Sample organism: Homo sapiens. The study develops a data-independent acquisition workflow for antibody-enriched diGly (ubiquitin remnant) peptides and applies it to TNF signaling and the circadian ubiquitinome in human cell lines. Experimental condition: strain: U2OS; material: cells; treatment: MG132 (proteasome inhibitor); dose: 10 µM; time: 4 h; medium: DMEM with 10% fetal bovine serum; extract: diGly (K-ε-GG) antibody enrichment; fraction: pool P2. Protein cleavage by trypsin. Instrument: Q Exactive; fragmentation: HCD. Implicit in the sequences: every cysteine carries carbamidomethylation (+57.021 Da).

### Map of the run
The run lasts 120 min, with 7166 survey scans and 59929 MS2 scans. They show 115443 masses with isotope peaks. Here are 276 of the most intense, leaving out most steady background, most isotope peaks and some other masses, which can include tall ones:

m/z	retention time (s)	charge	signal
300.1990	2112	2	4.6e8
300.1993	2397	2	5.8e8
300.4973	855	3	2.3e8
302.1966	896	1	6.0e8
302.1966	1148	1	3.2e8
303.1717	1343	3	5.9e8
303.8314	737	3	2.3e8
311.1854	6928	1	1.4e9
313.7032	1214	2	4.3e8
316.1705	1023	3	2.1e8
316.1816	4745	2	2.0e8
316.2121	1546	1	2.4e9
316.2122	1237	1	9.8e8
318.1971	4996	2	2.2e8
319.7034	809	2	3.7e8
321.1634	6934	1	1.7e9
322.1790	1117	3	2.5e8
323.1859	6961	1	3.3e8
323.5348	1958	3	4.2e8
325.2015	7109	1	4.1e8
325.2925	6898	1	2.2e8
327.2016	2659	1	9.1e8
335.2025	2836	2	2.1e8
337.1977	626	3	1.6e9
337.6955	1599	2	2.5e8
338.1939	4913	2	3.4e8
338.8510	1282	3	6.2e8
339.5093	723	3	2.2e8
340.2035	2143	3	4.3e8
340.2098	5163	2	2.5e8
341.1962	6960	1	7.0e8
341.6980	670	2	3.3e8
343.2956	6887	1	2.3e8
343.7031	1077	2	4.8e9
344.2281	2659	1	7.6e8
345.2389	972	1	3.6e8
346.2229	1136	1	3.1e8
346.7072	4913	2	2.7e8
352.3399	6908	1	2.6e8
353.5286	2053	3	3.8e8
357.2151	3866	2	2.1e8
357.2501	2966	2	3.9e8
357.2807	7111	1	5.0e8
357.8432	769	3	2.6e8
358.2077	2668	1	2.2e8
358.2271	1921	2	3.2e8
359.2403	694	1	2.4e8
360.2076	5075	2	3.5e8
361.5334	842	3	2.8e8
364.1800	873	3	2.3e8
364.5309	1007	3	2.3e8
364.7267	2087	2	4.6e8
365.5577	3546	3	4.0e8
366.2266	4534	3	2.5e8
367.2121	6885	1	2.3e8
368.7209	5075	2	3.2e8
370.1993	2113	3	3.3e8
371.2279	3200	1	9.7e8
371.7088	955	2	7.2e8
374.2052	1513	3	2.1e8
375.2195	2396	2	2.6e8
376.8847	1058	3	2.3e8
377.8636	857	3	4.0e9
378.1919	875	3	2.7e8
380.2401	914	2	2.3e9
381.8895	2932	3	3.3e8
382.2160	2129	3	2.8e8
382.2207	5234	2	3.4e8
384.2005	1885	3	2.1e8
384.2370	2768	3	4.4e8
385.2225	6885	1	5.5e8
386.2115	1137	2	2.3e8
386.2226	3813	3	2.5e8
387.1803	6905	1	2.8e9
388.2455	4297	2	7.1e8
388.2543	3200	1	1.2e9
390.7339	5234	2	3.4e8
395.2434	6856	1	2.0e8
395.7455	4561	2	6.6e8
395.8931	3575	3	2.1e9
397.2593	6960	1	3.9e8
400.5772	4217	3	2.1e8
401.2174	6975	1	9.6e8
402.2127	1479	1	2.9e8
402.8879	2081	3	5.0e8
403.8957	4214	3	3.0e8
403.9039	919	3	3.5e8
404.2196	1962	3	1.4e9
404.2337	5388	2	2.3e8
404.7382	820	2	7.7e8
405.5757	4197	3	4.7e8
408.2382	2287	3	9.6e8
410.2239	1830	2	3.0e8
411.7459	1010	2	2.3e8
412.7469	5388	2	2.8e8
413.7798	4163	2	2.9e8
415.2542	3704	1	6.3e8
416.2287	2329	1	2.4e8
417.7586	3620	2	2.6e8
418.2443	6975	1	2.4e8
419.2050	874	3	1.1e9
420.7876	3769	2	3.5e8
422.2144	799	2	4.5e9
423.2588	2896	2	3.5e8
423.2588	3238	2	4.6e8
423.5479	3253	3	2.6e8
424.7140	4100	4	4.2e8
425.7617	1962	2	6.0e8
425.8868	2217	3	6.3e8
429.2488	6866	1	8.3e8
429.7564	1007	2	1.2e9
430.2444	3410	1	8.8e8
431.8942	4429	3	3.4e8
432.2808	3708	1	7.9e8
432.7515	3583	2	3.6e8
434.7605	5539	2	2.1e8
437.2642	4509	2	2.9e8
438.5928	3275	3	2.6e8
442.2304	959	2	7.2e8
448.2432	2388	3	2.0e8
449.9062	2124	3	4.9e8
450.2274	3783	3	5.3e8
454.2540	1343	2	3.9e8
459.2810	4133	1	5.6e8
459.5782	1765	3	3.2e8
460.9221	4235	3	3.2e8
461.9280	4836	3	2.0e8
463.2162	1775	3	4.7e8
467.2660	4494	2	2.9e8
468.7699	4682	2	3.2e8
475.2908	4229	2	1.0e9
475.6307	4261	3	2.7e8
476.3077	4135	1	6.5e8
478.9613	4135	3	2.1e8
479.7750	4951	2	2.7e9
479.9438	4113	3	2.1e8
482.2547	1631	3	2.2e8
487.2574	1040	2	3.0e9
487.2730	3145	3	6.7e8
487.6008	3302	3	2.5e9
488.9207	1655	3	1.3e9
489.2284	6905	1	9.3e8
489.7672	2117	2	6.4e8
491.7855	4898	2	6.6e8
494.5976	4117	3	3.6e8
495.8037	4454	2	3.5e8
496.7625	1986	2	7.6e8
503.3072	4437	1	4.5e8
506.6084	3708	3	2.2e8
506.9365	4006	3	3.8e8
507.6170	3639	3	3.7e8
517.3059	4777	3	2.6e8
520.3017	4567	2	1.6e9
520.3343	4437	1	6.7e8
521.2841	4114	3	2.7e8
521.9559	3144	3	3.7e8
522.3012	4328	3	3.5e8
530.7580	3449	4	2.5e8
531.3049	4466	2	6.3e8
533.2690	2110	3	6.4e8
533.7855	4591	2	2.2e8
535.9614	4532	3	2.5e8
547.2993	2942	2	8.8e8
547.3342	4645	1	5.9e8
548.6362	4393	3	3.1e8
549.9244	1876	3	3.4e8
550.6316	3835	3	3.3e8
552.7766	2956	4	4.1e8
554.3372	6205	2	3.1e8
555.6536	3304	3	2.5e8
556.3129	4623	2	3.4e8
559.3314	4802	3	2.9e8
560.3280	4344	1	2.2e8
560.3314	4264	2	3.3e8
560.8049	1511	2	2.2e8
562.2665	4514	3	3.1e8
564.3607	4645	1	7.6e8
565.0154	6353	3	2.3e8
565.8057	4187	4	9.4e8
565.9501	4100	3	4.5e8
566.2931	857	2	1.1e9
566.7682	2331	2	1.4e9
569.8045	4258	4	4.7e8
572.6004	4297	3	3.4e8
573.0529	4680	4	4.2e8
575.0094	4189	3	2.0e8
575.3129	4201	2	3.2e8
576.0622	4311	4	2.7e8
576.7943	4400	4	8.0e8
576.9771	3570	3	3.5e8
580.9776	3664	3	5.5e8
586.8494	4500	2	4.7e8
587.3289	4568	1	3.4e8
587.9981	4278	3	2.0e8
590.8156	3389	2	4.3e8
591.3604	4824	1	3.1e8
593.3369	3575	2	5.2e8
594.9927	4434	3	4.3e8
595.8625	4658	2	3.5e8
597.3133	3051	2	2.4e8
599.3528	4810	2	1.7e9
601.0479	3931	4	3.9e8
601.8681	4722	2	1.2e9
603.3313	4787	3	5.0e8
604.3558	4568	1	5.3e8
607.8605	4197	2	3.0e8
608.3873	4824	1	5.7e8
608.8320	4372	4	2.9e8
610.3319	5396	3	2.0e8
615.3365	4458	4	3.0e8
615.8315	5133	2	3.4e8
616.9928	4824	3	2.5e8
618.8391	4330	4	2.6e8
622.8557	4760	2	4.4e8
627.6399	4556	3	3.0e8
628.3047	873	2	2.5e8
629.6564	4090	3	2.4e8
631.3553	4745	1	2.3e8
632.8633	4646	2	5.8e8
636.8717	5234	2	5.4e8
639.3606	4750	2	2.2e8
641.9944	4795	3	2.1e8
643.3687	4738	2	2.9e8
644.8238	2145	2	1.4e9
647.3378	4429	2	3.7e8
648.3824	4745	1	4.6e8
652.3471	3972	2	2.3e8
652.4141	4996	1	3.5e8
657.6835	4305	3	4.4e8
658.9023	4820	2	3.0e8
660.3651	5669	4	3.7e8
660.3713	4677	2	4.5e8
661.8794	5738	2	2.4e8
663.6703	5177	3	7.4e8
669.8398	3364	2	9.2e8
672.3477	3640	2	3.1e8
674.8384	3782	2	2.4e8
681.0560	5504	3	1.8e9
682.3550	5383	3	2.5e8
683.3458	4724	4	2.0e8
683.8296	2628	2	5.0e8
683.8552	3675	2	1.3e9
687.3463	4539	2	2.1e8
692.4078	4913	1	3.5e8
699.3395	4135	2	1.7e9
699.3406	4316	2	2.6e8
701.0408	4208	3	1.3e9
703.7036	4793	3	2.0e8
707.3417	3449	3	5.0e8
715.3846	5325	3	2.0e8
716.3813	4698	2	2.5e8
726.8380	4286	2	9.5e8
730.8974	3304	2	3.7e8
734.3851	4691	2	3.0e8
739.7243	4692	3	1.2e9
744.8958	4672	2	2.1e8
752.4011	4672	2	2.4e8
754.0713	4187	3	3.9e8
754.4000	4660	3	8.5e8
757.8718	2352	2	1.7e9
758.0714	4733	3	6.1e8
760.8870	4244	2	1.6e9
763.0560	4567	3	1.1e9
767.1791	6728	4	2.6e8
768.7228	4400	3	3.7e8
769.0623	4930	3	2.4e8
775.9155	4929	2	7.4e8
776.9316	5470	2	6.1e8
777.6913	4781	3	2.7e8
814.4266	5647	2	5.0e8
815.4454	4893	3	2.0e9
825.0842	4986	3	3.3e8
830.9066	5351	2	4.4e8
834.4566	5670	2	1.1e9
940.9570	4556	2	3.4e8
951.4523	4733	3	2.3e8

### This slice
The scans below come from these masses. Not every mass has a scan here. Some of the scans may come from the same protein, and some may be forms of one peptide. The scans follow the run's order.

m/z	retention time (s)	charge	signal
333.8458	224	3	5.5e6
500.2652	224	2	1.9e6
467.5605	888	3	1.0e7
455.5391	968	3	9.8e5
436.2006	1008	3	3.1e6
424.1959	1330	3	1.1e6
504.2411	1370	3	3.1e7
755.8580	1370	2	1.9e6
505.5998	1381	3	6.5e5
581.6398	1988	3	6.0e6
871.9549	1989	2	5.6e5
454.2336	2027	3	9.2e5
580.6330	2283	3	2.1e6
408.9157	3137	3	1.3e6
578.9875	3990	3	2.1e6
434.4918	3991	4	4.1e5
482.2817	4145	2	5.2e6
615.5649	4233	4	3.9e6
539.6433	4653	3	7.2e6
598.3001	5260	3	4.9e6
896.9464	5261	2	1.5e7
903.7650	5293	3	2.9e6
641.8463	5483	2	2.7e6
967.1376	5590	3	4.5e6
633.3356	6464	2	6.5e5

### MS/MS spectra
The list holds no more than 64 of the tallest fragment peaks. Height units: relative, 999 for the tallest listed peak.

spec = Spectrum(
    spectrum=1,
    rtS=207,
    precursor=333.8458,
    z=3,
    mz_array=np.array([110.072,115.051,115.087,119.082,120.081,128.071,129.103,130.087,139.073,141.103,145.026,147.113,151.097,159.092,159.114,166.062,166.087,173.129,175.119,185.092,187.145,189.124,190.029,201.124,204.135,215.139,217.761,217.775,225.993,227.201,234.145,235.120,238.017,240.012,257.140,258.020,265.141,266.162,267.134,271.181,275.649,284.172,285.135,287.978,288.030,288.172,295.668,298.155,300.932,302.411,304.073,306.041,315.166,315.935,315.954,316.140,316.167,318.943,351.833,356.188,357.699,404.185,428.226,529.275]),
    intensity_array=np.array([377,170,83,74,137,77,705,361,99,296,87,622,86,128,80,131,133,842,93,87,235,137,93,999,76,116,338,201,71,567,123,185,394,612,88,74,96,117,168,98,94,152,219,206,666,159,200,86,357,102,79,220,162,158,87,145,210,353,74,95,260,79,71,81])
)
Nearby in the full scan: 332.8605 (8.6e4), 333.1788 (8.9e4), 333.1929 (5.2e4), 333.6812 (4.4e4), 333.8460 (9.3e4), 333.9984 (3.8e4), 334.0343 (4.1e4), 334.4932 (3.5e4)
Shortlist:
- DLK[+114.0429]TGHSK (confidence 95%)
Assigned peaks:
201.12: a(2)
129.10: y(1)-H2O
147.11: y(1)
110.07: imm. H
130.09: y(1)-NH3
315.17: b(5)++
234.15: y(2)
265.14: y(5)++
529.28: y(5)
428.23: y(4)

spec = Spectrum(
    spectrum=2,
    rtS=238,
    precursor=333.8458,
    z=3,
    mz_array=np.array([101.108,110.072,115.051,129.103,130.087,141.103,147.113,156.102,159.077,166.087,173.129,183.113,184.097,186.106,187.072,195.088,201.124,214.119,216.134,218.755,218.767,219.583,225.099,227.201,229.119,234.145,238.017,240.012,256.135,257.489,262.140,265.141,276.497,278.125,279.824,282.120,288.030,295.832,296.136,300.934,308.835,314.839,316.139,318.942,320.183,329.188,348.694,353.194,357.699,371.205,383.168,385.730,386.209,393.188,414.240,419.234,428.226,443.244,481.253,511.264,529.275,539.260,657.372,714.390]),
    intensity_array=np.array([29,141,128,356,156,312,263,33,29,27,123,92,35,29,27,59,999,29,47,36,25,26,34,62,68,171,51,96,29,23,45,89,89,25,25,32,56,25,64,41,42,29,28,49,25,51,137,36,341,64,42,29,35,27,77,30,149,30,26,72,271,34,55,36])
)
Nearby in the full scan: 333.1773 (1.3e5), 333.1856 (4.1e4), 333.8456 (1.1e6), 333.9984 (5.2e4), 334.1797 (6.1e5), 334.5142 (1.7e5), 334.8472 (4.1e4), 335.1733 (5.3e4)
Same precursor as scan 1. Shared peaks include scan 1's y(1), y(2), y(4), y(5) and y(5)++.
Shortlist:
- DLK[+114.0429]TGHSK (confidence 99%)
Assigned peaks:
201.12: a(2)
129.10: y(1)-H2O
529.28: y(5)
147.11: y(1)
234.15: y(2)
130.09: y(1)-NH3
428.23: y(4)
110.07: imm. H
265.14: y(5)++
511.26: y(5)-H2O
229.12: b(2)
296.14: internal-TGH
371.21: y(3)
195.09: internal-GH
216.13: y(2)-H2O
383.17: internal-TGHS
353.19: y(3)-H2O
386.21: y(6)++
225.10: internal-HS
282.12: internal-GHS
186.11: y(3)++
159.08: internal-TG
256.14: y(5)-H2O++
101.11: imm. K
278.13: internal-TGH-H2O

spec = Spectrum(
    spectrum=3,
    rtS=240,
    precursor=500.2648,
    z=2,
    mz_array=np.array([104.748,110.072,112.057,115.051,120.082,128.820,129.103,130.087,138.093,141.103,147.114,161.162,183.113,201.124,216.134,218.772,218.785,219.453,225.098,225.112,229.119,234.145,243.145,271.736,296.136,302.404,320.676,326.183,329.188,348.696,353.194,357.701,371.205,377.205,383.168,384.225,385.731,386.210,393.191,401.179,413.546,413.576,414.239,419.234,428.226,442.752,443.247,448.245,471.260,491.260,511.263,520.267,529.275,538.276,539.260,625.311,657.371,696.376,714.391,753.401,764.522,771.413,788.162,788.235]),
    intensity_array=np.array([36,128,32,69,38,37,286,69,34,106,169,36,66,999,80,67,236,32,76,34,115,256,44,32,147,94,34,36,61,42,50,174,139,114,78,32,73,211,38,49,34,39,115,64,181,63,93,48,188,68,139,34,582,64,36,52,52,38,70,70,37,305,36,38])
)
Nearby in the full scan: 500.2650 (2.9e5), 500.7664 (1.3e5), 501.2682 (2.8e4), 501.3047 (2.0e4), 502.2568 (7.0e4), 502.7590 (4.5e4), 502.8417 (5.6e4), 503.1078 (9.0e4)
Same neutral mass as scan 1, in a different charge state. Recurring here: that scan's y(1), y(2), y(4) and y(5).
Shortlist:
- DLK[+114.0429]TGHSK (confidence 99%)
Assigned peaks:
201.12: a(2)
529.28: y(5)
771.41: y(6)
129.10: y(1)-H2O
234.15: y(2)
386.21: y(6)++
471.26: b(3)
428.23: y(4)
147.11: y(1)
296.14: internal-TGH
371.21: y(3)
511.26: y(5)-H2O
110.07: imm. H
229.12: b(2)
377.21: y(6)-H2O++
216.13: y(2)-H2O
383.17: internal-TGHS
225.10: internal-HS
753.40: y(6)-H2O
130.09: y(1)-NH3
491.26: precursor-H2O++
538.28: internal-K[+114.0429]TGH
442.75: y(7)++
353.19: y(3)-H2O

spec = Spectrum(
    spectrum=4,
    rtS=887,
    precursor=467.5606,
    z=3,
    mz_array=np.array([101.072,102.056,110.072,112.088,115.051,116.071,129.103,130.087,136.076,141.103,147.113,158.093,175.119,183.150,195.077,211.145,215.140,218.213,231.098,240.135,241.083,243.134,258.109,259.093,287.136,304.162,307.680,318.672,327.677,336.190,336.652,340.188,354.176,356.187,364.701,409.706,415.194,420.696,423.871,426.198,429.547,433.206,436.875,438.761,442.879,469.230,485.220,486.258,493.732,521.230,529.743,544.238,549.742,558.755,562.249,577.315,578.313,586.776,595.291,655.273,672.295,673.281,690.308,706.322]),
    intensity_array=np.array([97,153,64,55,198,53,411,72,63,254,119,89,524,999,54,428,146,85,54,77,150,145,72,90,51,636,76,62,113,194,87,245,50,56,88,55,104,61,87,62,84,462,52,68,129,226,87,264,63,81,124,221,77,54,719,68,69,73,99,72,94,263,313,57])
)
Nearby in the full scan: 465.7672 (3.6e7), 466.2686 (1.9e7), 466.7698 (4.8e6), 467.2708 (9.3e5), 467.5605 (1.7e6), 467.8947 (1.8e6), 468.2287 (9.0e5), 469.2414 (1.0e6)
Shortlist: unidentified

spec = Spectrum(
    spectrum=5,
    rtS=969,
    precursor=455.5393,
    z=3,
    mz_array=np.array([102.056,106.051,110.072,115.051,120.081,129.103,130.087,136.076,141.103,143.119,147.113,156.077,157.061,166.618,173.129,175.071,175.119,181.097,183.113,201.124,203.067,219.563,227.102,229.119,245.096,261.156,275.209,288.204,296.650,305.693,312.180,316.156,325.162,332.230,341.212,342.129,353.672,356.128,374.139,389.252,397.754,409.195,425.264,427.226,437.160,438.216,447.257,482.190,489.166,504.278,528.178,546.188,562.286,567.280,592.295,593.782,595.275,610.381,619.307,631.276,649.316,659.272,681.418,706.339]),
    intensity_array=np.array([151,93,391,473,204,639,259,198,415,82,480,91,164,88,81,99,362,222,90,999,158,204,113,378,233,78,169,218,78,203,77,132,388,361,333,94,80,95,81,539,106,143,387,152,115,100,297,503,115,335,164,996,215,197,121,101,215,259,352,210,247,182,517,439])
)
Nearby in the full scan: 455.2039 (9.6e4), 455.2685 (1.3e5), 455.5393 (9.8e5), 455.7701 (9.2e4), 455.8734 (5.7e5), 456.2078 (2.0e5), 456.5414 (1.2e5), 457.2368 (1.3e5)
Shortlist:
- M[+15.9949]PEDGLSDDK[+114.0429]K (confidence 99%)
Assigned peaks:
546.19: b(5)
129.10: y(1)-H2O
389.25: y(2)
482.19: b(5)-CH4SO
147.11: y(1)
706.34: y(5)
619.31: y(4)
504.28: y(3)
130.09: y(1)-NH3
245.10: b(2)
181.10: b(2)-CH4SO
595.28: b(6)-CH4SO
631.28: a(6)
659.27: b(6)
528.18: b(5)-H2O
102.06: imm. E
489.17: b(4)
356.13: b(3)-H2O
342.13: internal-PED
374.14: b(3)
353.67: y(5)++

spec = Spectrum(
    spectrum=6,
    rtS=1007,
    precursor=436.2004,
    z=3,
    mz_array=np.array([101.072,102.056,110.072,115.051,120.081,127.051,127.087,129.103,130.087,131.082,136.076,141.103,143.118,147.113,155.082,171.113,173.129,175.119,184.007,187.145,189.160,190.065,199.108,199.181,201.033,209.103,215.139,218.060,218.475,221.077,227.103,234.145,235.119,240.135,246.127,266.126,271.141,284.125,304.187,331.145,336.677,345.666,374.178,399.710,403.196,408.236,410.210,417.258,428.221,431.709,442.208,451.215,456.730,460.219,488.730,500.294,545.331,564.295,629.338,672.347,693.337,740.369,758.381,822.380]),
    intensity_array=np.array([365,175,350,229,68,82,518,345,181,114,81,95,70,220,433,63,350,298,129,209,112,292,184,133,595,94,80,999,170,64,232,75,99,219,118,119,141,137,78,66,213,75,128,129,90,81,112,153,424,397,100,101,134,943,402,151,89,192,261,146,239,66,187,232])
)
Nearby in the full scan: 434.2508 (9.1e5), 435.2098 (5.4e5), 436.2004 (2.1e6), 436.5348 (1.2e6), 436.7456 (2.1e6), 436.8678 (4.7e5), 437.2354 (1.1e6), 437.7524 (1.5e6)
Shortlist:
- GCLGPEEM[+15.9949]K[+114.0429]R (confidence 99%)
Assigned peaks:
218.06: b(2)
460.22: y(6)++
428.22: y(6)-CH4SO++
488.73: y(7)++
175.12: y(1)
190.07: a(2)
629.34: y(4)-CH4SO
693.34: y(4)
822.38: y(5)
564.30: y(3)
758.38: y(5)-CH4SO
102.06: imm. E
417.26: y(2)
500.29: y(3)-CH4SO
284.13: internal-GPE
456.73: y(7)-CH4SO++
451.22: y(6)-H2O++
331.15: b(3)

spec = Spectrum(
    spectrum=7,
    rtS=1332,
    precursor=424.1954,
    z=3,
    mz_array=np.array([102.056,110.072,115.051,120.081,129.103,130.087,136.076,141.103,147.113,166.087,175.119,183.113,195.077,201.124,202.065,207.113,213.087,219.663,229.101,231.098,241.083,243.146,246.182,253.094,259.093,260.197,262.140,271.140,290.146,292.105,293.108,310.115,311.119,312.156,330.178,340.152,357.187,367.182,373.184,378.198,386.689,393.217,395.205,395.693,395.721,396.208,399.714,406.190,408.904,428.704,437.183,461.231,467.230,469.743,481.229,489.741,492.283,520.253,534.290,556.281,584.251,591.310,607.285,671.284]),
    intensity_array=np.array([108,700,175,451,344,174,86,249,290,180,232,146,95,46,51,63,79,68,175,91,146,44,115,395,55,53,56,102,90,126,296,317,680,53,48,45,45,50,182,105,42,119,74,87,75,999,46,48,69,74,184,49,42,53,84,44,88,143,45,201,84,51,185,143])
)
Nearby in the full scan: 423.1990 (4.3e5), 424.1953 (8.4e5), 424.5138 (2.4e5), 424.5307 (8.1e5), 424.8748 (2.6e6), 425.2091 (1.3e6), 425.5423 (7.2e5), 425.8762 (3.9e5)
Shortlist:
- EEVK[+114.0429]SFM[+15.9949]DR (confidence 90%)
Assigned peaks:
120.08: imm. F
175.12: y(1)
607.29: y(5)-CH4SO
437.18: y(3)
373.18: y(3)-CH4SO
241.08: b(2)-H2O
520.25: y(4)-CH4SO
671.28: y(5)
102.06: a(1)
231.10: a(2)
290.15: y(2)
584.25: y(4)
259.09: b(2)
340.15: b(3)-H2O

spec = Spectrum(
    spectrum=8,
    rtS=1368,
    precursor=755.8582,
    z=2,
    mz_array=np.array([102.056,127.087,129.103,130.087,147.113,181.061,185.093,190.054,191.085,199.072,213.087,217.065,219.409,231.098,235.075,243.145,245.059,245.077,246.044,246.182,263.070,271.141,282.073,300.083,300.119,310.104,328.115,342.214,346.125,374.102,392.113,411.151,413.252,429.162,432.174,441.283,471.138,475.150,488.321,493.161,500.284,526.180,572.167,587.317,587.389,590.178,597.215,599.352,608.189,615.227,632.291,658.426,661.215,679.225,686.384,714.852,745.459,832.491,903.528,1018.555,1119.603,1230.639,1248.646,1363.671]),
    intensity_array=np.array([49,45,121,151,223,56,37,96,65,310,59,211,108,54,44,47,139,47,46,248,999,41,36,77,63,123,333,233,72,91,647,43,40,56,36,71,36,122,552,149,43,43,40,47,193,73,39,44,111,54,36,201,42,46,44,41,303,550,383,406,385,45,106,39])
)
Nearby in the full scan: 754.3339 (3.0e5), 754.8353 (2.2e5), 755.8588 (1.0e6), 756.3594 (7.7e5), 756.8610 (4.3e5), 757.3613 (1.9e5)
Shortlist:
- M[+15.9949]DETDASSAVK[+114.0429]VK (confidence 99%)
Assigned peaks:
263.07: b(2)
392.11: b(3)
488.32: y(3)
832.49: y(7)
1018.56: y(9)
1119.60: y(10)
903.53: y(8)
328.12: b(3)-CH4SO
199.07: b(2)-CH4SO
745.46: y(6)
246.18: y(2)
342.21: internal-VK[+114.0429]
147.11: y(1)
658.43: y(5)
587.39: y(4)
130.09: y(1)-NH3
493.16: b(4)
245.06: b(2)-H2O
475.15: b(4)-H2O
129.10: y(1)-H2O
608.19: b(5)
1248.65: y(11)
374.10: b(3)-H2O
590.18: b(5)-H2O
346.13: internal-DET
441.28: internal-VK[+114.0429]V
213.09: internal-ET-H2O
429.16: b(4)-CH4SO
231.10: internal-ET
615.23: b(6)-CH4SO
102.06: imm. E
245.08: internal-DE
679.23: b(6)
1230.64: y(11)-H2O
235.08: a(2)
500.28: internal-SAVK[+114.0429]
661.22: b(6)-H2O
413.25: internal-AVK[+114.0429]
1363.67: y(12)

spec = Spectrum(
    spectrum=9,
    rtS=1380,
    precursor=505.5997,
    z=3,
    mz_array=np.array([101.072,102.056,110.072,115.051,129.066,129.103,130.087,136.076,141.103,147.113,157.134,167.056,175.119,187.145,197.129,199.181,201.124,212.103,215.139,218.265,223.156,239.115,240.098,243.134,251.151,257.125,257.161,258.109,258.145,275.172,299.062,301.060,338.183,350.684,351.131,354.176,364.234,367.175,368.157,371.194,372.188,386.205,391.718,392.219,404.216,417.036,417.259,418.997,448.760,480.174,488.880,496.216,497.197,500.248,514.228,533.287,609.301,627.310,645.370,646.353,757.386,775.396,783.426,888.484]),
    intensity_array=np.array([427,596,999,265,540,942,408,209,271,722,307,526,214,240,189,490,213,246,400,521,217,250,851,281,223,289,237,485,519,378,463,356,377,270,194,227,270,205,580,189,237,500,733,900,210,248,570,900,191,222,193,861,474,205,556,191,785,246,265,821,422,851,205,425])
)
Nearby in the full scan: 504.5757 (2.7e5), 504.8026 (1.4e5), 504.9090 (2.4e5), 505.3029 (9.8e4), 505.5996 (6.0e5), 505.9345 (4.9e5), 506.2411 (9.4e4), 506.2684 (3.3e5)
Shortlist:
- QQQELLEK[+114.0429]EQK (confidence 99%)
Assigned peaks:
129.10: y(1)-H2O
496.22: b(4)-H2O
775.40: y(5)
240.10: b(2)-NH3
646.35: y(4)
609.30: b(5)-H2O
147.11: y(1)
102.06: imm. E
368.16: b(3)-NH3
514.23: b(4)
258.15: y(2)-NH3
386.21: y(3)-H2O
258.11: internal-QE
497.20: b(4)-NH3
101.07: a(1)
888.48: y(6)
757.39: y(5)-H2O
130.09: y(1)-NH3
215.14: internal-EL-CO
275.17: y(2)
257.13: b(2)
243.13: internal-EL
239.12: b(2)-H2O
627.31: b(5)
372.19: internal-EK[+114.0429]
257.16: y(2)-H2O
354.18: internal-EK[+114.0429]-H2O
404.22: y(3)
500.25: internal-K[+114.0429]EQ
367.18: b(3)-H2O
371.19: internal-QEL

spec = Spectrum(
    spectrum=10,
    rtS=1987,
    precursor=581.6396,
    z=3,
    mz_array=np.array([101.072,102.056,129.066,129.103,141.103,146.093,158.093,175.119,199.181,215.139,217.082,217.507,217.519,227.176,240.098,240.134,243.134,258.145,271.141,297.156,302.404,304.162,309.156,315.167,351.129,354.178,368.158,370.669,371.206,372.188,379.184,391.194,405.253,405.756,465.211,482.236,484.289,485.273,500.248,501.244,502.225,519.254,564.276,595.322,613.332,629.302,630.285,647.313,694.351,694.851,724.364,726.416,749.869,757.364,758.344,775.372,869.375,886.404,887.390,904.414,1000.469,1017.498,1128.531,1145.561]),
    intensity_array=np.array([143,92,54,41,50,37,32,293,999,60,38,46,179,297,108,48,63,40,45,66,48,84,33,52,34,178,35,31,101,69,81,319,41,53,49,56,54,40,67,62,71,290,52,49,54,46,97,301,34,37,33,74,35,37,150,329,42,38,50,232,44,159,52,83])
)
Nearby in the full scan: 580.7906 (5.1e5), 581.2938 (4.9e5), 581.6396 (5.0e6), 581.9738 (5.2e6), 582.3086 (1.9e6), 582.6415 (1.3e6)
Shortlist:
- LLEK[+114.0429]QLEQQQSER (confidence 99%)
Assigned peaks:
199.18: a(2)
775.37: y(6)
391.19: y(3)
647.31: y(5)
227.18: b(2)
175.12: y(1)
519.25: y(4)
904.41: y(7)
354.18: internal-EK[+114.0429]-H2O
1017.50: y(8)
758.34: y(6)-NH3
101.07: imm. Q
371.21: internal-K[+114.0429]Q
630.29: y(5)-NH3
102.06: imm. E
304.16: y(2)
1145.56: y(9)
379.18: y(6)-H2O++
726.42: b(5)
502.23: y(4)-NH3
372.19: internal-EK[+114.0429]
500.25: y(8)-H2O++
243.13: internal-LE
501.24: y(4)-H2O
215.14: internal-LE-CO
613.33: internal-LEK[+114.0429]Q
484.29: internal-K[+114.0429]QL
564.28: y(9)-H2O++
1128.53: y(9)-NH3
887.39: y(7)-NH3
629.30: y(5)-H2O
1000.47: y(8)-NH3
485.27: internal-LEK[+114.0429]
886.40: y(7)-H2O
217.08: internal-SE
757.36: y(6)-H2O
694.85: y(10)++ 13C
749.87: y(11)-H2O++
694.35: y(10)++
158.09: y(1)-NH3

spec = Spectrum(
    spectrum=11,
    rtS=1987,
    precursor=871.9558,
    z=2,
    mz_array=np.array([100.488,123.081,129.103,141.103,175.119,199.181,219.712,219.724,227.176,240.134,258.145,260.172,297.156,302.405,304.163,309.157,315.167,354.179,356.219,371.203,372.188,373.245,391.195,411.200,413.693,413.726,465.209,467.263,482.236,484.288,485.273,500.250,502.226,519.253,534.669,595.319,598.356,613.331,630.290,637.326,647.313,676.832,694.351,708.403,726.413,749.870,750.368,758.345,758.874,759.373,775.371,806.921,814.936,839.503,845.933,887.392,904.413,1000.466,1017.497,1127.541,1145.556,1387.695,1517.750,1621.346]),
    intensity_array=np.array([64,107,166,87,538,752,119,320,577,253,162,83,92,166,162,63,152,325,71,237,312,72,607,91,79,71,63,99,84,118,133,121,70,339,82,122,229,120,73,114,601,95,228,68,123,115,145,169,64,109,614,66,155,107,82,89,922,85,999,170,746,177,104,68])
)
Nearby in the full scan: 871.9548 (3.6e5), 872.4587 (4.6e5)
The same neutral mass as scan 10, at another charge and at about the same time. The peaks in common include scan 10's y(3), y(4), y(5), y(6), y(7), y(8), y(9) and y(10)++.
Shortlist:
- LLEK[+114.0429]QLEQQQSER (confidence 99%)
Assigned peaks:
1017.50: y(8)
904.41: y(7)
199.18: a(2)
1145.56: y(9)
775.37: y(6)
391.20: y(3)
647.31: y(5)
227.18: b(2)
175.12: y(1)
519.25: y(4)
354.18: internal-EK[+114.0429]-H2O
372.19: internal-EK[+114.0429]
371.20: internal-K[+114.0429]Q
598.36: b(4)
694.35: y(10)++
1387.70: y(10)
1127.54: y(9)-H2O
758.35: y(6)-NH3
304.16: y(2)
750.37: y(11)-H2O++ 13C
485.27: internal-LEK[+114.0429]
726.41: b(5)
500.25: y(8)-H2O++
613.33: internal-LEK[+114.0429]Q
484.29: internal-K[+114.0429]QL
749.87: y(11)-H2O++
759.37: y(11)++ 13C
839.50: b(6)
467.26: internal-LEK[+114.0429]-H2O
887.39: y(7)-NH3
1000.47: y(8)-NH3
630.29: y(5)-NH3
356.22: b(3)
502.23: y(4)-NH3
708.40: b(5)-H2O
758.87: y(11)++

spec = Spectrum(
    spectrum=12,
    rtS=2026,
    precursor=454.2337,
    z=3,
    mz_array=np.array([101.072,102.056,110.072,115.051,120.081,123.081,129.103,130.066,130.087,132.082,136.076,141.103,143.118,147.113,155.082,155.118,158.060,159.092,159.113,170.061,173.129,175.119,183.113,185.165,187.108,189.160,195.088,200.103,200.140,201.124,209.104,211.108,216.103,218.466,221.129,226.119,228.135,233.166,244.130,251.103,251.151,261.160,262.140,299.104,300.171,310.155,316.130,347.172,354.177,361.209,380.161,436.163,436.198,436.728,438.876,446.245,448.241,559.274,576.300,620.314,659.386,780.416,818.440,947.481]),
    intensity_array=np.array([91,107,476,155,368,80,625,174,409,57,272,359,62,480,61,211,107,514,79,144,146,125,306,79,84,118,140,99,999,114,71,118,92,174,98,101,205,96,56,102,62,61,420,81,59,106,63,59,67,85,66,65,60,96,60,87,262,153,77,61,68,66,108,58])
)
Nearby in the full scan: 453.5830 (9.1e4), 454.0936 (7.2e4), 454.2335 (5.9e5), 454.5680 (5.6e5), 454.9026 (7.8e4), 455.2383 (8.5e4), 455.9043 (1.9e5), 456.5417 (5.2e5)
Shortlist:
- NLWEK[+114.0429]QSVDK (confidence 99%)
Assigned peaks:
200.14: a(2)
129.10: y(1)-H2O
159.09: imm. W
147.11: y(1)
262.14: y(2)
130.09: y(1)-NH3
448.24: y(4)
228.14: b(2)
559.27: y(5)-NH3
211.11: b(2)-NH3
818.44: y(6)
102.06: imm. E
101.07: imm. Q
361.21: y(3)
576.30: y(5)
947.48: y(7)
244.13: y(2)-H2O

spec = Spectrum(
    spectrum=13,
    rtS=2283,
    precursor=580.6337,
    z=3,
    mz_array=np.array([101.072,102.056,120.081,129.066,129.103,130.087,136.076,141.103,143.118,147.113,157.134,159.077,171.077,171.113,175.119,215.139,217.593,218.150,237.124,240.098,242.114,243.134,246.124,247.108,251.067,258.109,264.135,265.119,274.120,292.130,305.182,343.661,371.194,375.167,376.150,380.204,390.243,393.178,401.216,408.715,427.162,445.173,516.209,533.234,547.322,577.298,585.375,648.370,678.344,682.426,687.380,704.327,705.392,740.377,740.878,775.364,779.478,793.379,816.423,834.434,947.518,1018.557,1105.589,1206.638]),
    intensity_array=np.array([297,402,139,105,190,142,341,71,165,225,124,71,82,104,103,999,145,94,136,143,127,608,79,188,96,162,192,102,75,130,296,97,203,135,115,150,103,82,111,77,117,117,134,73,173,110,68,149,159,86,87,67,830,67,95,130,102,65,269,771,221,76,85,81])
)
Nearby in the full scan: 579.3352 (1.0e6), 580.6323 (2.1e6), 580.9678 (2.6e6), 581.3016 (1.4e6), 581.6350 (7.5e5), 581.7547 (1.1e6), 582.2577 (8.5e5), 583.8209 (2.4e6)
Shortlist:
- LEQYTSAIEGTK[+114.0429]SAK (confidence 99%)
Assigned peaks:
215.14: a(2)
705.39: y(6)
834.43: y(7)
243.13: b(2)
102.06: imm. E
136.08: imm. Y
101.07: imm. Q
305.18: y(3)
816.42: y(7)-H2O
147.11: y(1)
947.52: y(8)
371.19: b(3)
264.14: internal-QY-CO
129.10: y(1)-H2O
247.11: internal-YT-H2O
547.32: y(4)
258.11: internal-EQ
648.37: y(5)
240.10: internal-EQ-H2O
130.09: y(1)-NH3
237.12: internal-YT-CO
375.17: internal-QYT-H2O
292.13: internal-QY
775.36: b(7)-H2O
401.22: internal-GTK[+114.0429]
265.12: internal-YT
740.88: y(13)-H2O++ 13C
218.15: y(2)
687.38: y(6)-H2O
1105.59: y(10)
393.18: internal-QYT
1206.64: y(11)
408.72: y(7)-H2O++
1018.56: y(9)
159.08: internal-SA
704.33: b(6)-H2O
740.38: y(13)-H2O++
793.38: b(7)

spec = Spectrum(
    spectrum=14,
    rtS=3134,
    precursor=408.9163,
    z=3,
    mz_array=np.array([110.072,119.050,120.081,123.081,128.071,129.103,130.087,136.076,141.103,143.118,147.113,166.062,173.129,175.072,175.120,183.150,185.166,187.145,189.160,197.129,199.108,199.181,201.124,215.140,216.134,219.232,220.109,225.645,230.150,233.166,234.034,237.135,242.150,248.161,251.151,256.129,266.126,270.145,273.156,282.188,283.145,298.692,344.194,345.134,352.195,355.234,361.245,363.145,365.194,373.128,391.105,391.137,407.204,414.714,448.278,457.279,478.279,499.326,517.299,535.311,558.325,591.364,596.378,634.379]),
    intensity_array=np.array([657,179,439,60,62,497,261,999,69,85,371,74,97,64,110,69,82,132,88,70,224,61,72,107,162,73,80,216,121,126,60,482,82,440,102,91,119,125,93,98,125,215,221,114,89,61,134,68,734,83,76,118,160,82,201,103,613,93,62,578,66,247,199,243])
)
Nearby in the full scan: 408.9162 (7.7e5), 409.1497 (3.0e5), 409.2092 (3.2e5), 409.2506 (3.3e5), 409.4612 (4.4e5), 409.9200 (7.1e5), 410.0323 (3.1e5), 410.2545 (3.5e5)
Shortlist:
- VHQLLVSSLTK (confidence 99%)
Assigned peaks:
365.19: b(3)
110.07: imm. H
478.28: b(4)
535.31: y(5)
129.10: y(1)-H2O
237.14: b(2)
248.16: y(2)
147.11: y(1)
130.09: y(1)-NH3
591.36: b(5)
634.38: y(6)
448.28: y(4)
361.25: y(3)
187.15: internal-LT-CO
230.15: y(2)-H2O
266.13: internal-HQ
215.14: internal-LT
173.13: internal-SL-CO
242.15: internal-QL
201.12: internal-SL
197.13: internal-LT-H2O
175.07: internal-SS
517.30: y(5)-H2O
355.23: internal-QLL

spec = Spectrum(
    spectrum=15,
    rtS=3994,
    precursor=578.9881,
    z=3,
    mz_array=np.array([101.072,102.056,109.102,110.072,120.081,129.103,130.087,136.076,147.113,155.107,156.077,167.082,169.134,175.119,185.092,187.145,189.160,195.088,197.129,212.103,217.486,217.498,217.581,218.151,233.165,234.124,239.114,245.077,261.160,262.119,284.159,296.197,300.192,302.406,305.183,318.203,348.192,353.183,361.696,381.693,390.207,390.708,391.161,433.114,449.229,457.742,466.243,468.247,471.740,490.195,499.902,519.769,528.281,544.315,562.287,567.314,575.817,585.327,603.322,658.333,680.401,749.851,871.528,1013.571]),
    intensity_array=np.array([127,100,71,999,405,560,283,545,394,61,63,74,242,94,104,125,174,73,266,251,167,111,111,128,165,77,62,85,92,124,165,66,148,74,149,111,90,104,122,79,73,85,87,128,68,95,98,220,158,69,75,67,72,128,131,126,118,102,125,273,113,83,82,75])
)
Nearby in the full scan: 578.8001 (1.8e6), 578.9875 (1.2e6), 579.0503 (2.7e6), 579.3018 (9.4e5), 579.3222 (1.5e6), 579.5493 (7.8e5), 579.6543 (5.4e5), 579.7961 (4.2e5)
Shortlist:
- KDELVHGYILVYSAK (confidence 99%)
Assigned peaks:
110.07: imm. H
129.10: y(1)-H2O
136.08: imm. Y
147.11: y(1)
130.09: y(1)-NH3
468.25: y(4)
284.16: y(5)++
471.74: b(8)++
305.18: y(3)
218.15: y(2)
567.31: y(5)
361.70: b(6)++
575.82: y(10)++
680.40: y(6)
353.18: b(6)-NH3++
585.33: b(5)
102.06: imm. E
245.08: internal-DE
381.69: b(7)-NH3++
1013.57: y(9)
195.09: internal-HG
390.21: b(7)++
528.28: b(9)++
519.77: b(9)-NH3++

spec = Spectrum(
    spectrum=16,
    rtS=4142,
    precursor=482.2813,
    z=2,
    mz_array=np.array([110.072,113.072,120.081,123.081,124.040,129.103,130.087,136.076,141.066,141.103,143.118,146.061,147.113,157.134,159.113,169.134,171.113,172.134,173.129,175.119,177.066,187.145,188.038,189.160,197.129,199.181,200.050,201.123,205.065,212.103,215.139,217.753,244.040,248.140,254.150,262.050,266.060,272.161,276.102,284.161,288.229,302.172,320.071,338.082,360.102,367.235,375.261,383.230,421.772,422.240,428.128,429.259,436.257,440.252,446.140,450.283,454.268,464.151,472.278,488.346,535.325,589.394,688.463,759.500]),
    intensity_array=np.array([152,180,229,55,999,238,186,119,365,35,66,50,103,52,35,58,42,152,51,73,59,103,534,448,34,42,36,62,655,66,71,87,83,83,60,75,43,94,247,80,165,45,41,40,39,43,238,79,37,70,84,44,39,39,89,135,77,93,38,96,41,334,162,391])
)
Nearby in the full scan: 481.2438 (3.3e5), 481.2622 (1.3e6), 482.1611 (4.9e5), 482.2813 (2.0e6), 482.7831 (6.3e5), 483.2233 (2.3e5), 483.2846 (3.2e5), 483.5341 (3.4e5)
Shortlist: none found

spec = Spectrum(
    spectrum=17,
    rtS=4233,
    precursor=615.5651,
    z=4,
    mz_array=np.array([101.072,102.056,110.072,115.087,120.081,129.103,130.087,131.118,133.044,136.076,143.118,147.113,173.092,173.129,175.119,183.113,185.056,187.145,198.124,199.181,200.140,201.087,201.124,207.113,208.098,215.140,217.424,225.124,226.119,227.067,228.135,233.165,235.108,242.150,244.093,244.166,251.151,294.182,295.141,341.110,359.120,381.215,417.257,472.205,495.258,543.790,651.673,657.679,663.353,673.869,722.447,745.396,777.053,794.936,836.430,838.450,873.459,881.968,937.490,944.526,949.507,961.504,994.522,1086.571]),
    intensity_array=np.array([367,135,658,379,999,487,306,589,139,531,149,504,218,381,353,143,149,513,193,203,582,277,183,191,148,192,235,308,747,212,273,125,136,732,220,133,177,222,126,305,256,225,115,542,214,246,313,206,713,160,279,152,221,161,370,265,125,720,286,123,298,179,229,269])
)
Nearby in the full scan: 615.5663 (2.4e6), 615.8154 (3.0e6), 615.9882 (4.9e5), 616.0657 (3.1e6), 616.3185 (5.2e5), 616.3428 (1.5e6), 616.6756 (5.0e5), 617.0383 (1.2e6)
Shortlist:
- IQDDPQSSK[+114.0429]FLHLNNLNSFK (confidence 99%)
Assigned peaks:
120.08: imm. F
226.12: internal-PQ
242.15: b(2)
881.97: y(14)++
663.35: y(16)+++
110.07: imm. H
200.14: internal-LN-CO
472.21: b(4)
147.11: y(1)
129.10: y(1)-H2O
836.43: y(7)
101.07: imm. Q
225.12: b(2)-NH3
130.09: y(1)-NH3
949.51: y(8)
937.49: y(15)-NH3++
228.14: internal-LN
1086.57: y(9)
838.45: y(13)++
359.12: internal-QDD
543.79: y(9)++
994.52: y(16)++
381.22: y(3)
294.18: y(2)
244.09: internal-QD
495.26: y(4)
198.12: internal-PQ-CO
207.11: internal-SF-CO
251.15: internal-LH
794.94: y(12)++
673.87: y(11)++
235.11: internal-SF
873.46: y(14)-NH3++

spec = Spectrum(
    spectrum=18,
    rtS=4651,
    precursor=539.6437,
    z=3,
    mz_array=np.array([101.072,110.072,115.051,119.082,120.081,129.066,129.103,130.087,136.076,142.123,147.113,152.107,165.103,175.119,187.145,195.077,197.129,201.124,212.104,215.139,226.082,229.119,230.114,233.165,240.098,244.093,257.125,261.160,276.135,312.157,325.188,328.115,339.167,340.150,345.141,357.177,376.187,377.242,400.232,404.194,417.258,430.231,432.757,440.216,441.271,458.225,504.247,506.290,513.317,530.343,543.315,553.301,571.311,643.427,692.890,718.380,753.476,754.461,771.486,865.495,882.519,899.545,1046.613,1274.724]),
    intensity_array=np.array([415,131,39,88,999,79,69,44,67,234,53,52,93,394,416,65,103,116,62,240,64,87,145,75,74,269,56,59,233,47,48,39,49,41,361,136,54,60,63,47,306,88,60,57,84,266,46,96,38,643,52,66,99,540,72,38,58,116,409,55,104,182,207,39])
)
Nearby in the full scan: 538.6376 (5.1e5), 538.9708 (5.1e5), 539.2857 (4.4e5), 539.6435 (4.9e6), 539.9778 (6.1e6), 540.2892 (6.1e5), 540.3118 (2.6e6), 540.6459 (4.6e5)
Shortlist:
- ITQDIFQQLLK[+114.0429]R (confidence 99%)
Assigned peaks:
120.08: imm. F
530.34: y(3)
643.43: y(4)
187.15: a(2)
101.07: imm. Q
771.49: y(5)
175.12: y(1)
345.14: internal-TQD
417.26: y(2)
244.09: internal-QD
458.23: b(4)
215.14: b(2)
276.14: internal-FQ
1046.61: y(7)
899.55: y(6)
230.11: internal-TQ
357.18: internal-QDI
754.46: y(5)-NH3
201.12: internal-DI-CO
882.52: y(6)-NH3
197.13: b(2)-H2O
571.31: b(5)
430.23: a(4)
229.12: internal-DI
233.17: internal-IF-CO
692.89: y(10)-H2O++
553.30: b(5)-H2O
400.23: y(2)-NH3
212.10: internal-TQ-H2O
261.16: internal-IF
440.22: b(4)-H2O
257.13: internal-QQ
376.19: internal-DIF
543.32: a(5)
325.19: b(3)-H2O
404.19: internal-FQQ
504.25: internal-QDIF
1274.72: y(9)
513.32: y(3)-NH3
718.38: b(6)

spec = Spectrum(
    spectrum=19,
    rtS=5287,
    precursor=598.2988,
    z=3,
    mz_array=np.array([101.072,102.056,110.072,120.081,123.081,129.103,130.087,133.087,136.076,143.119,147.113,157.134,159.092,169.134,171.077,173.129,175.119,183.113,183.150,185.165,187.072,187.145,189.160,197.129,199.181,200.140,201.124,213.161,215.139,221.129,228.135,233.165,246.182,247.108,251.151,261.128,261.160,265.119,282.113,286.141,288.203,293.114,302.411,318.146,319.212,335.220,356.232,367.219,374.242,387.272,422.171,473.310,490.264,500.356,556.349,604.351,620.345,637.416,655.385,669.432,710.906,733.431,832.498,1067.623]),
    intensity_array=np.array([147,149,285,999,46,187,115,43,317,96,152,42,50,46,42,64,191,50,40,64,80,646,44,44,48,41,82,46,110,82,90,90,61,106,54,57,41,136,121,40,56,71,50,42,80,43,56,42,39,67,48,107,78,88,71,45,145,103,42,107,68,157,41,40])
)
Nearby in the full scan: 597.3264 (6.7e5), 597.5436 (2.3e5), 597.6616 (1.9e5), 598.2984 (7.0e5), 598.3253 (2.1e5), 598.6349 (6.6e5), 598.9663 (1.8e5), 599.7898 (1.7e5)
Shortlist:
- EYFSTFGEVLM[+15.9949]VQVK (confidence 99%)
Assigned peaks:
120.08: imm. F
136.08: imm. Y
129.10: y(1)-H2O
733.43: y(6)
147.11: y(1)
102.06: a(1)
101.07: imm. Q
620.35: y(5)
265.12: a(2)
130.09: y(1)-NH3
473.31: y(4)
669.43: y(6)-CH4SO
556.35: y(5)-CH4SO
293.11: b(2)
246.18: y(2)
356.23: y(3)-H2O
422.17: b(3)-H2O
335.22: y(6)-CH4SO++
367.22: y(6)++
832.50: y(7)
286.14: internal-GEV
374.24: y(3)

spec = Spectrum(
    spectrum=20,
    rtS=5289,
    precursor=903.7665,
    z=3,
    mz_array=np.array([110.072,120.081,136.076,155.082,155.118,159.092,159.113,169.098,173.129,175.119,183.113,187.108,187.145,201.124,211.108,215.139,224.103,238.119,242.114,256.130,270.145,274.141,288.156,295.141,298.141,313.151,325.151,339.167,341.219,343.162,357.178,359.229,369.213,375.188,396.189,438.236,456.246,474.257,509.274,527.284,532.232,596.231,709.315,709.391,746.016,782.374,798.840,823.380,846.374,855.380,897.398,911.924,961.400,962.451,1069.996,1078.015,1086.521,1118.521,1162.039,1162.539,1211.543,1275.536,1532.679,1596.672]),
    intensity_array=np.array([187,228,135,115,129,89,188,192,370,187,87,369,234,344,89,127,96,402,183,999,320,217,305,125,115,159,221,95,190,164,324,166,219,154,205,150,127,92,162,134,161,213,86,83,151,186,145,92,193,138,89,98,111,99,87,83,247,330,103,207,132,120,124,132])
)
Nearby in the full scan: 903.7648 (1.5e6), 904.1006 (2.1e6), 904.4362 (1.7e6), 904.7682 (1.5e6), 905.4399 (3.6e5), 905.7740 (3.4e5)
Shortlist:
- VSSISPGSATLLSSFGAWDHICNM[+15.9949]R (confidence 99%)
Assigned peaks:
256.13: b(3)-H2O
173.13: internal-SI-CO
187.11: b(2)
201.12: internal-SI
1118.52: y(20)++
270.15: internal-SSI-H2O
288.16: internal-SSI
1086.52: y(20)-CH4SO++
187.15: internal-TL-CO
120.08: imm. F
369.21: b(4)-H2O
274.14: b(3)
596.23: y(4)
1162.54: y(21)++ 13C
846.37: y(6)
169.10: b(2)-H2O
159.11: a(2)
110.07: imm. H
175.12: y(1)
782.37: y(6)-CH4SO
242.11: internal-SPG
532.23: y(4)-CH4SO
313.15: internal-PGSA
375.19: internal-SSIS
798.84: y(13)++
855.38: y(14)++
527.28: internal-PGSATL
1596.67: y(13)
1211.54: y(10)-CH4SO
215.14: internal-TL
456.25: b(5)-H2O
1532.68: y(13)-CH4SO
1275.54: y(10)
155.08: internal-PG
961.40: y(7)
1162.04: y(21)++
962.45: y(16)++
911.92: y(15)++
224.10: internal-SPG-H2O
823.38: y(14)-CH4SO++
474.26: b(5)
897.40: y(7)-CH4SO
159.09: imm. W
183.11: internal-SI-H2O
1070.00: y(19)++
709.32: y(5)

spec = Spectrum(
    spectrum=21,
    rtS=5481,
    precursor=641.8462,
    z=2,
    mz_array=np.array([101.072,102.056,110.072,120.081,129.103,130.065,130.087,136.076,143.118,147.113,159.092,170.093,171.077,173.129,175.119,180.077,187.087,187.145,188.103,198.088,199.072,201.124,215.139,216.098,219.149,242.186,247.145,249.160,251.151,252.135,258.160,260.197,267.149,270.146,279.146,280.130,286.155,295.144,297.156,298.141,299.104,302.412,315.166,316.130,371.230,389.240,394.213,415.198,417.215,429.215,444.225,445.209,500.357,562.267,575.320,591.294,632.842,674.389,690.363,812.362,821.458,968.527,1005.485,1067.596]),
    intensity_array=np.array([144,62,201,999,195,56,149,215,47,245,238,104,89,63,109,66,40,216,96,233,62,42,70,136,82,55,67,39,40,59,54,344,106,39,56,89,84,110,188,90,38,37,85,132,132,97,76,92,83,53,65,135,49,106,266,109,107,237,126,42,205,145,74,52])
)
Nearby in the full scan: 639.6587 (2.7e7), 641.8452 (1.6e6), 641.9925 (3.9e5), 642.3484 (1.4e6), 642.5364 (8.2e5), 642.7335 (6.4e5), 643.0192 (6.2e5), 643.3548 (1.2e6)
Shortlist:
- QSVFFVWELK (confidence 99%)
Assigned peaks:
120.08: imm. F
260.20: y(2)
575.32: y(4)
147.11: y(1)
159.09: imm. W
674.39: y(5)
198.09: b(2)-H2O
821.46: y(6)
129.10: y(1)-H2O
297.16: b(3)-H2O
130.09: y(1)-NH3
968.53: y(7)
101.07: a(1)
216.10: b(2)
445.21: b(4)-NH3
316.13: internal-WE
371.23: y(3)-H2O
690.36: b(6)-H2O
295.14: internal-FF
591.29: b(5)-H2O
632.84: precursor-H2O++
267.15: internal-FF-CO
562.27: internal-FVWE
389.24: y(3)
188.10: a(2)
415.20: internal-VWE
298.14: b(3)-NH3
315.17: b(3)
286.16: internal-VW
219.15: internal-VF-CO
394.21: internal-VFF
1005.49: b(8)-H2O
247.15: internal-VF
444.23: b(4)-H2O
199.07: b(2)-NH3
102.06: imm. E
242.19: y(2)-H2O
258.16: internal-VW-CO
429.22: internal-WEL
1067.60: y(8)

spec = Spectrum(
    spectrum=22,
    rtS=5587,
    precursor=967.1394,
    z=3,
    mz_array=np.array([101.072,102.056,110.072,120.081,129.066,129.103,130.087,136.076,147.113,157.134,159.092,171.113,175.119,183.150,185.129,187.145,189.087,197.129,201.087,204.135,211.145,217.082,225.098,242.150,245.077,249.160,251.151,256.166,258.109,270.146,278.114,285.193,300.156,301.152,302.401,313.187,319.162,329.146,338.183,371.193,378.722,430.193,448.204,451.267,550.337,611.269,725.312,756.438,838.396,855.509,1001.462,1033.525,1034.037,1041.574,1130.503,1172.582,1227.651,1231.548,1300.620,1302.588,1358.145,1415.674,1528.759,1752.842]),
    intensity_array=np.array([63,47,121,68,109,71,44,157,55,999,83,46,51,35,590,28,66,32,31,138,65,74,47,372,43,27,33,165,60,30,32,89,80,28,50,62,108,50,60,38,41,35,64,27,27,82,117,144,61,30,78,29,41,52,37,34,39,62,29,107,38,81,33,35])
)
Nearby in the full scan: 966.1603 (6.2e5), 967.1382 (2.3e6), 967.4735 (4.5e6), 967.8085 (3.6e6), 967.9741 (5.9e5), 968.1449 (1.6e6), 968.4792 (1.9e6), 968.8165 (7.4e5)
Shortlist:
- ALGAEDNYTLVSHLIATEYLNYEDGK (confidence 99%)
Assigned peaks:
157.13: a(2)
185.13: b(2)
242.15: b(3)
136.08: imm. Y
204.14: y(2)
110.07: imm. H
725.31: y(6)
129.07: internal-GA
319.16: y(3)
1302.59: y(11)
285.19: a(4)
611.27: y(5)
1415.67: y(12)
1001.46: y(8)
217.08: internal-ED-CO
129.10: y(1)-H2O
448.20: y(4)
101.07: internal-GA-CO
1231.55: y(10)
313.19: b(4)
838.40: y(7)
258.11: internal-GAE
338.18: internal-SHL
147.11: y(1)
102.06: imm. E
225.10: internal-SH
171.11: internal-LG
130.09: y(1)-NH3
245.08: internal-ED
1358.15: y(24)++
371.19: internal-LGAE
1130.50: y(9)
430.19: y(4)-H2O
1752.84: y(15)
1528.76: y(13)
251.15: internal-HL
278.11: internal-NY
201.09: internal-AE
1033.53: y(18)++
301.15: y(3)-H2O
451.27: internal-SHLI

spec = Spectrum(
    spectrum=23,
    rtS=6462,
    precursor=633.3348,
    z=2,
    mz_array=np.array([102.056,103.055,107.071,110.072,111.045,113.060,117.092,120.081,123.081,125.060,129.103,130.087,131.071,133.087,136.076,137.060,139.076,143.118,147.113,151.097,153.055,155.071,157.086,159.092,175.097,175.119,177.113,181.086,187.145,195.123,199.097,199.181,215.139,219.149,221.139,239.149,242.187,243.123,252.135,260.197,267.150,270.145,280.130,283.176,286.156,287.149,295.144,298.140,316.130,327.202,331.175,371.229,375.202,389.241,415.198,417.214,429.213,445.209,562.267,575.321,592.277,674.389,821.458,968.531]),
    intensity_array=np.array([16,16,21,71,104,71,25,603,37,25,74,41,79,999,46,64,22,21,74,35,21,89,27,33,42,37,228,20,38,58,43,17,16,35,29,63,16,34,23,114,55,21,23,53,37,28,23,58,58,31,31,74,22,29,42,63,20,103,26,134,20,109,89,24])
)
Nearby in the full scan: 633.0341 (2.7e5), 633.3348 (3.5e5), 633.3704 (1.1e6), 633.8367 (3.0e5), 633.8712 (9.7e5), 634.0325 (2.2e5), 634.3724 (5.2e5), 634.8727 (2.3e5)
Relative to scan 21, this peptide measures about 17.02 Da lighter. The peaks in common include that scan's y(1), y(2), y(3), y(4), y(5), y(6) and y(7). Moved by the same mass: that scan's b(3) to 298.14.
Shortlist:
- [-17.0265]-QSVFFVWELK (confidence 99%)
Assigned peaks:
120.08: imm. F
575.32: y(4)
260.20: y(2)
674.39: y(5)
445.21: b(4)
821.46: y(6)
129.10: y(1)-H2O
147.11: y(1)
371.23: y(3)-H2O
417.21: a(4)
298.14: b(3)
415.20: internal-VWE
130.09: y(1)-NH3
159.09: imm. W
389.24: y(3)
562.27: internal-FVWE
968.53: y(7)
280.13: b(3)-H2O
270.15: a(3)
592.28: b(5)
429.21: internal-WEL
102.06: imm. E
242.19: y(2)-H2O

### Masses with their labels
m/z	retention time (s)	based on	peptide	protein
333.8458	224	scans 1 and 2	DLK[+114.0429]TGHSK	TARDBP
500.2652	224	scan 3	DLK[+114.0429]TGHSK	TARDBP
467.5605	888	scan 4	unassigned	-
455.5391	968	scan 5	M[+15.9949]PEDGLSDDK[+114.0429]K	CALD1
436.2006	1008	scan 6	GCLGPEEM[+15.9949]K[+114.0429]R	HEATR5A
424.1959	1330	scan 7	EEVK[+114.0429]SFM[+15.9949]DR	CALD1
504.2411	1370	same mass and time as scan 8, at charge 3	M[+15.9949]DETDASSAVK[+114.0429]VK	TARDBP
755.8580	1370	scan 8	M[+15.9949]DETDASSAVK[+114.0429]VK	TARDBP
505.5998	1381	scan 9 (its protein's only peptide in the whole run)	QQQELLEK[+114.0429]EQK	HDAC9 (rests on one peptide)
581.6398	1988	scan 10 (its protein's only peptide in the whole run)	LLEK[+114.0429]QLEQQQSER	IFFO2 (rests on one peptide)
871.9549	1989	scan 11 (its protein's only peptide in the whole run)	LLEK[+114.0429]QLEQQQSER	IFFO2 (rests on one peptide)
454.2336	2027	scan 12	NLWEK[+114.0429]QSVDK	CALD1
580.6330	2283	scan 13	LEQYTSAIEGTK[+114.0429]SAK	CALD1
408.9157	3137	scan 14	VHQLLVSSLTK	HEATR5A
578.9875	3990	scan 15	KDELVHGYILVYSAK	ARHGAP5
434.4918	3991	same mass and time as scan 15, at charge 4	KDELVHGYILVYSAK	ARHGAP5
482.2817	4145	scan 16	unassigned	-
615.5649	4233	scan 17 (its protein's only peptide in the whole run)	IQDDPQSSK[+114.0429]FLHLNNLNSFK	DEPDC1 (rests on one peptide)
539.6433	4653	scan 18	ITQDIFQQLLK[+114.0429]R	MARS1
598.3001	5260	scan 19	EYFSTFGEVLM[+15.9949]VQVK	TARDBP
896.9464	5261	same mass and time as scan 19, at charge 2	EYFSTFGEVLM[+15.9949]VQVK	TARDBP
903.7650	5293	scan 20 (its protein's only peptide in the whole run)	VSSISPGSATLLSSFGAWDHICNM[+15.9949]R	COQ6 (rests on one peptide)
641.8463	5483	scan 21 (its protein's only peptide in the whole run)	QSVFFVWELK	TRAPPC10 (rests on one peptide)
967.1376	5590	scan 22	ALGAEDNYTLVSHLIATEYLNYEDGK	MARS1
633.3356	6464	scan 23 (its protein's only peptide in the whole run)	[-17.0265]-QSVFFVWELK	TRAPPC10 (rests on one peptide)

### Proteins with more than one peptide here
- Scans 1, 2, 3, 8 and 19: 3 peptides of TAR DNA-binding protein 43 (TARDBP, Q13148). These scans cover residues 85-97, 122-136 and 138-145 of its 414 residues.
- Scans 5, 7, 12 and 13: 4 peptides of Caldesmon (CALD1, Q05682). These scans cover residues 476-484, 622-632, 679-693 and 777-786 of its 793 residues.
- Scans 6 and 14: 2 peptides of HEAT repeat-containing protein 5A (HEATR5A, Q86XA9). These scans cover residues 840-849 and 1360-1370 of its 2040 residues.
- Scans 18 and 22: 2 peptides of Methionine--tRNA ligase, cytoplasmic (MARS1, P56192). These scans cover residues 365-376 and 568-593 of its 900 residues.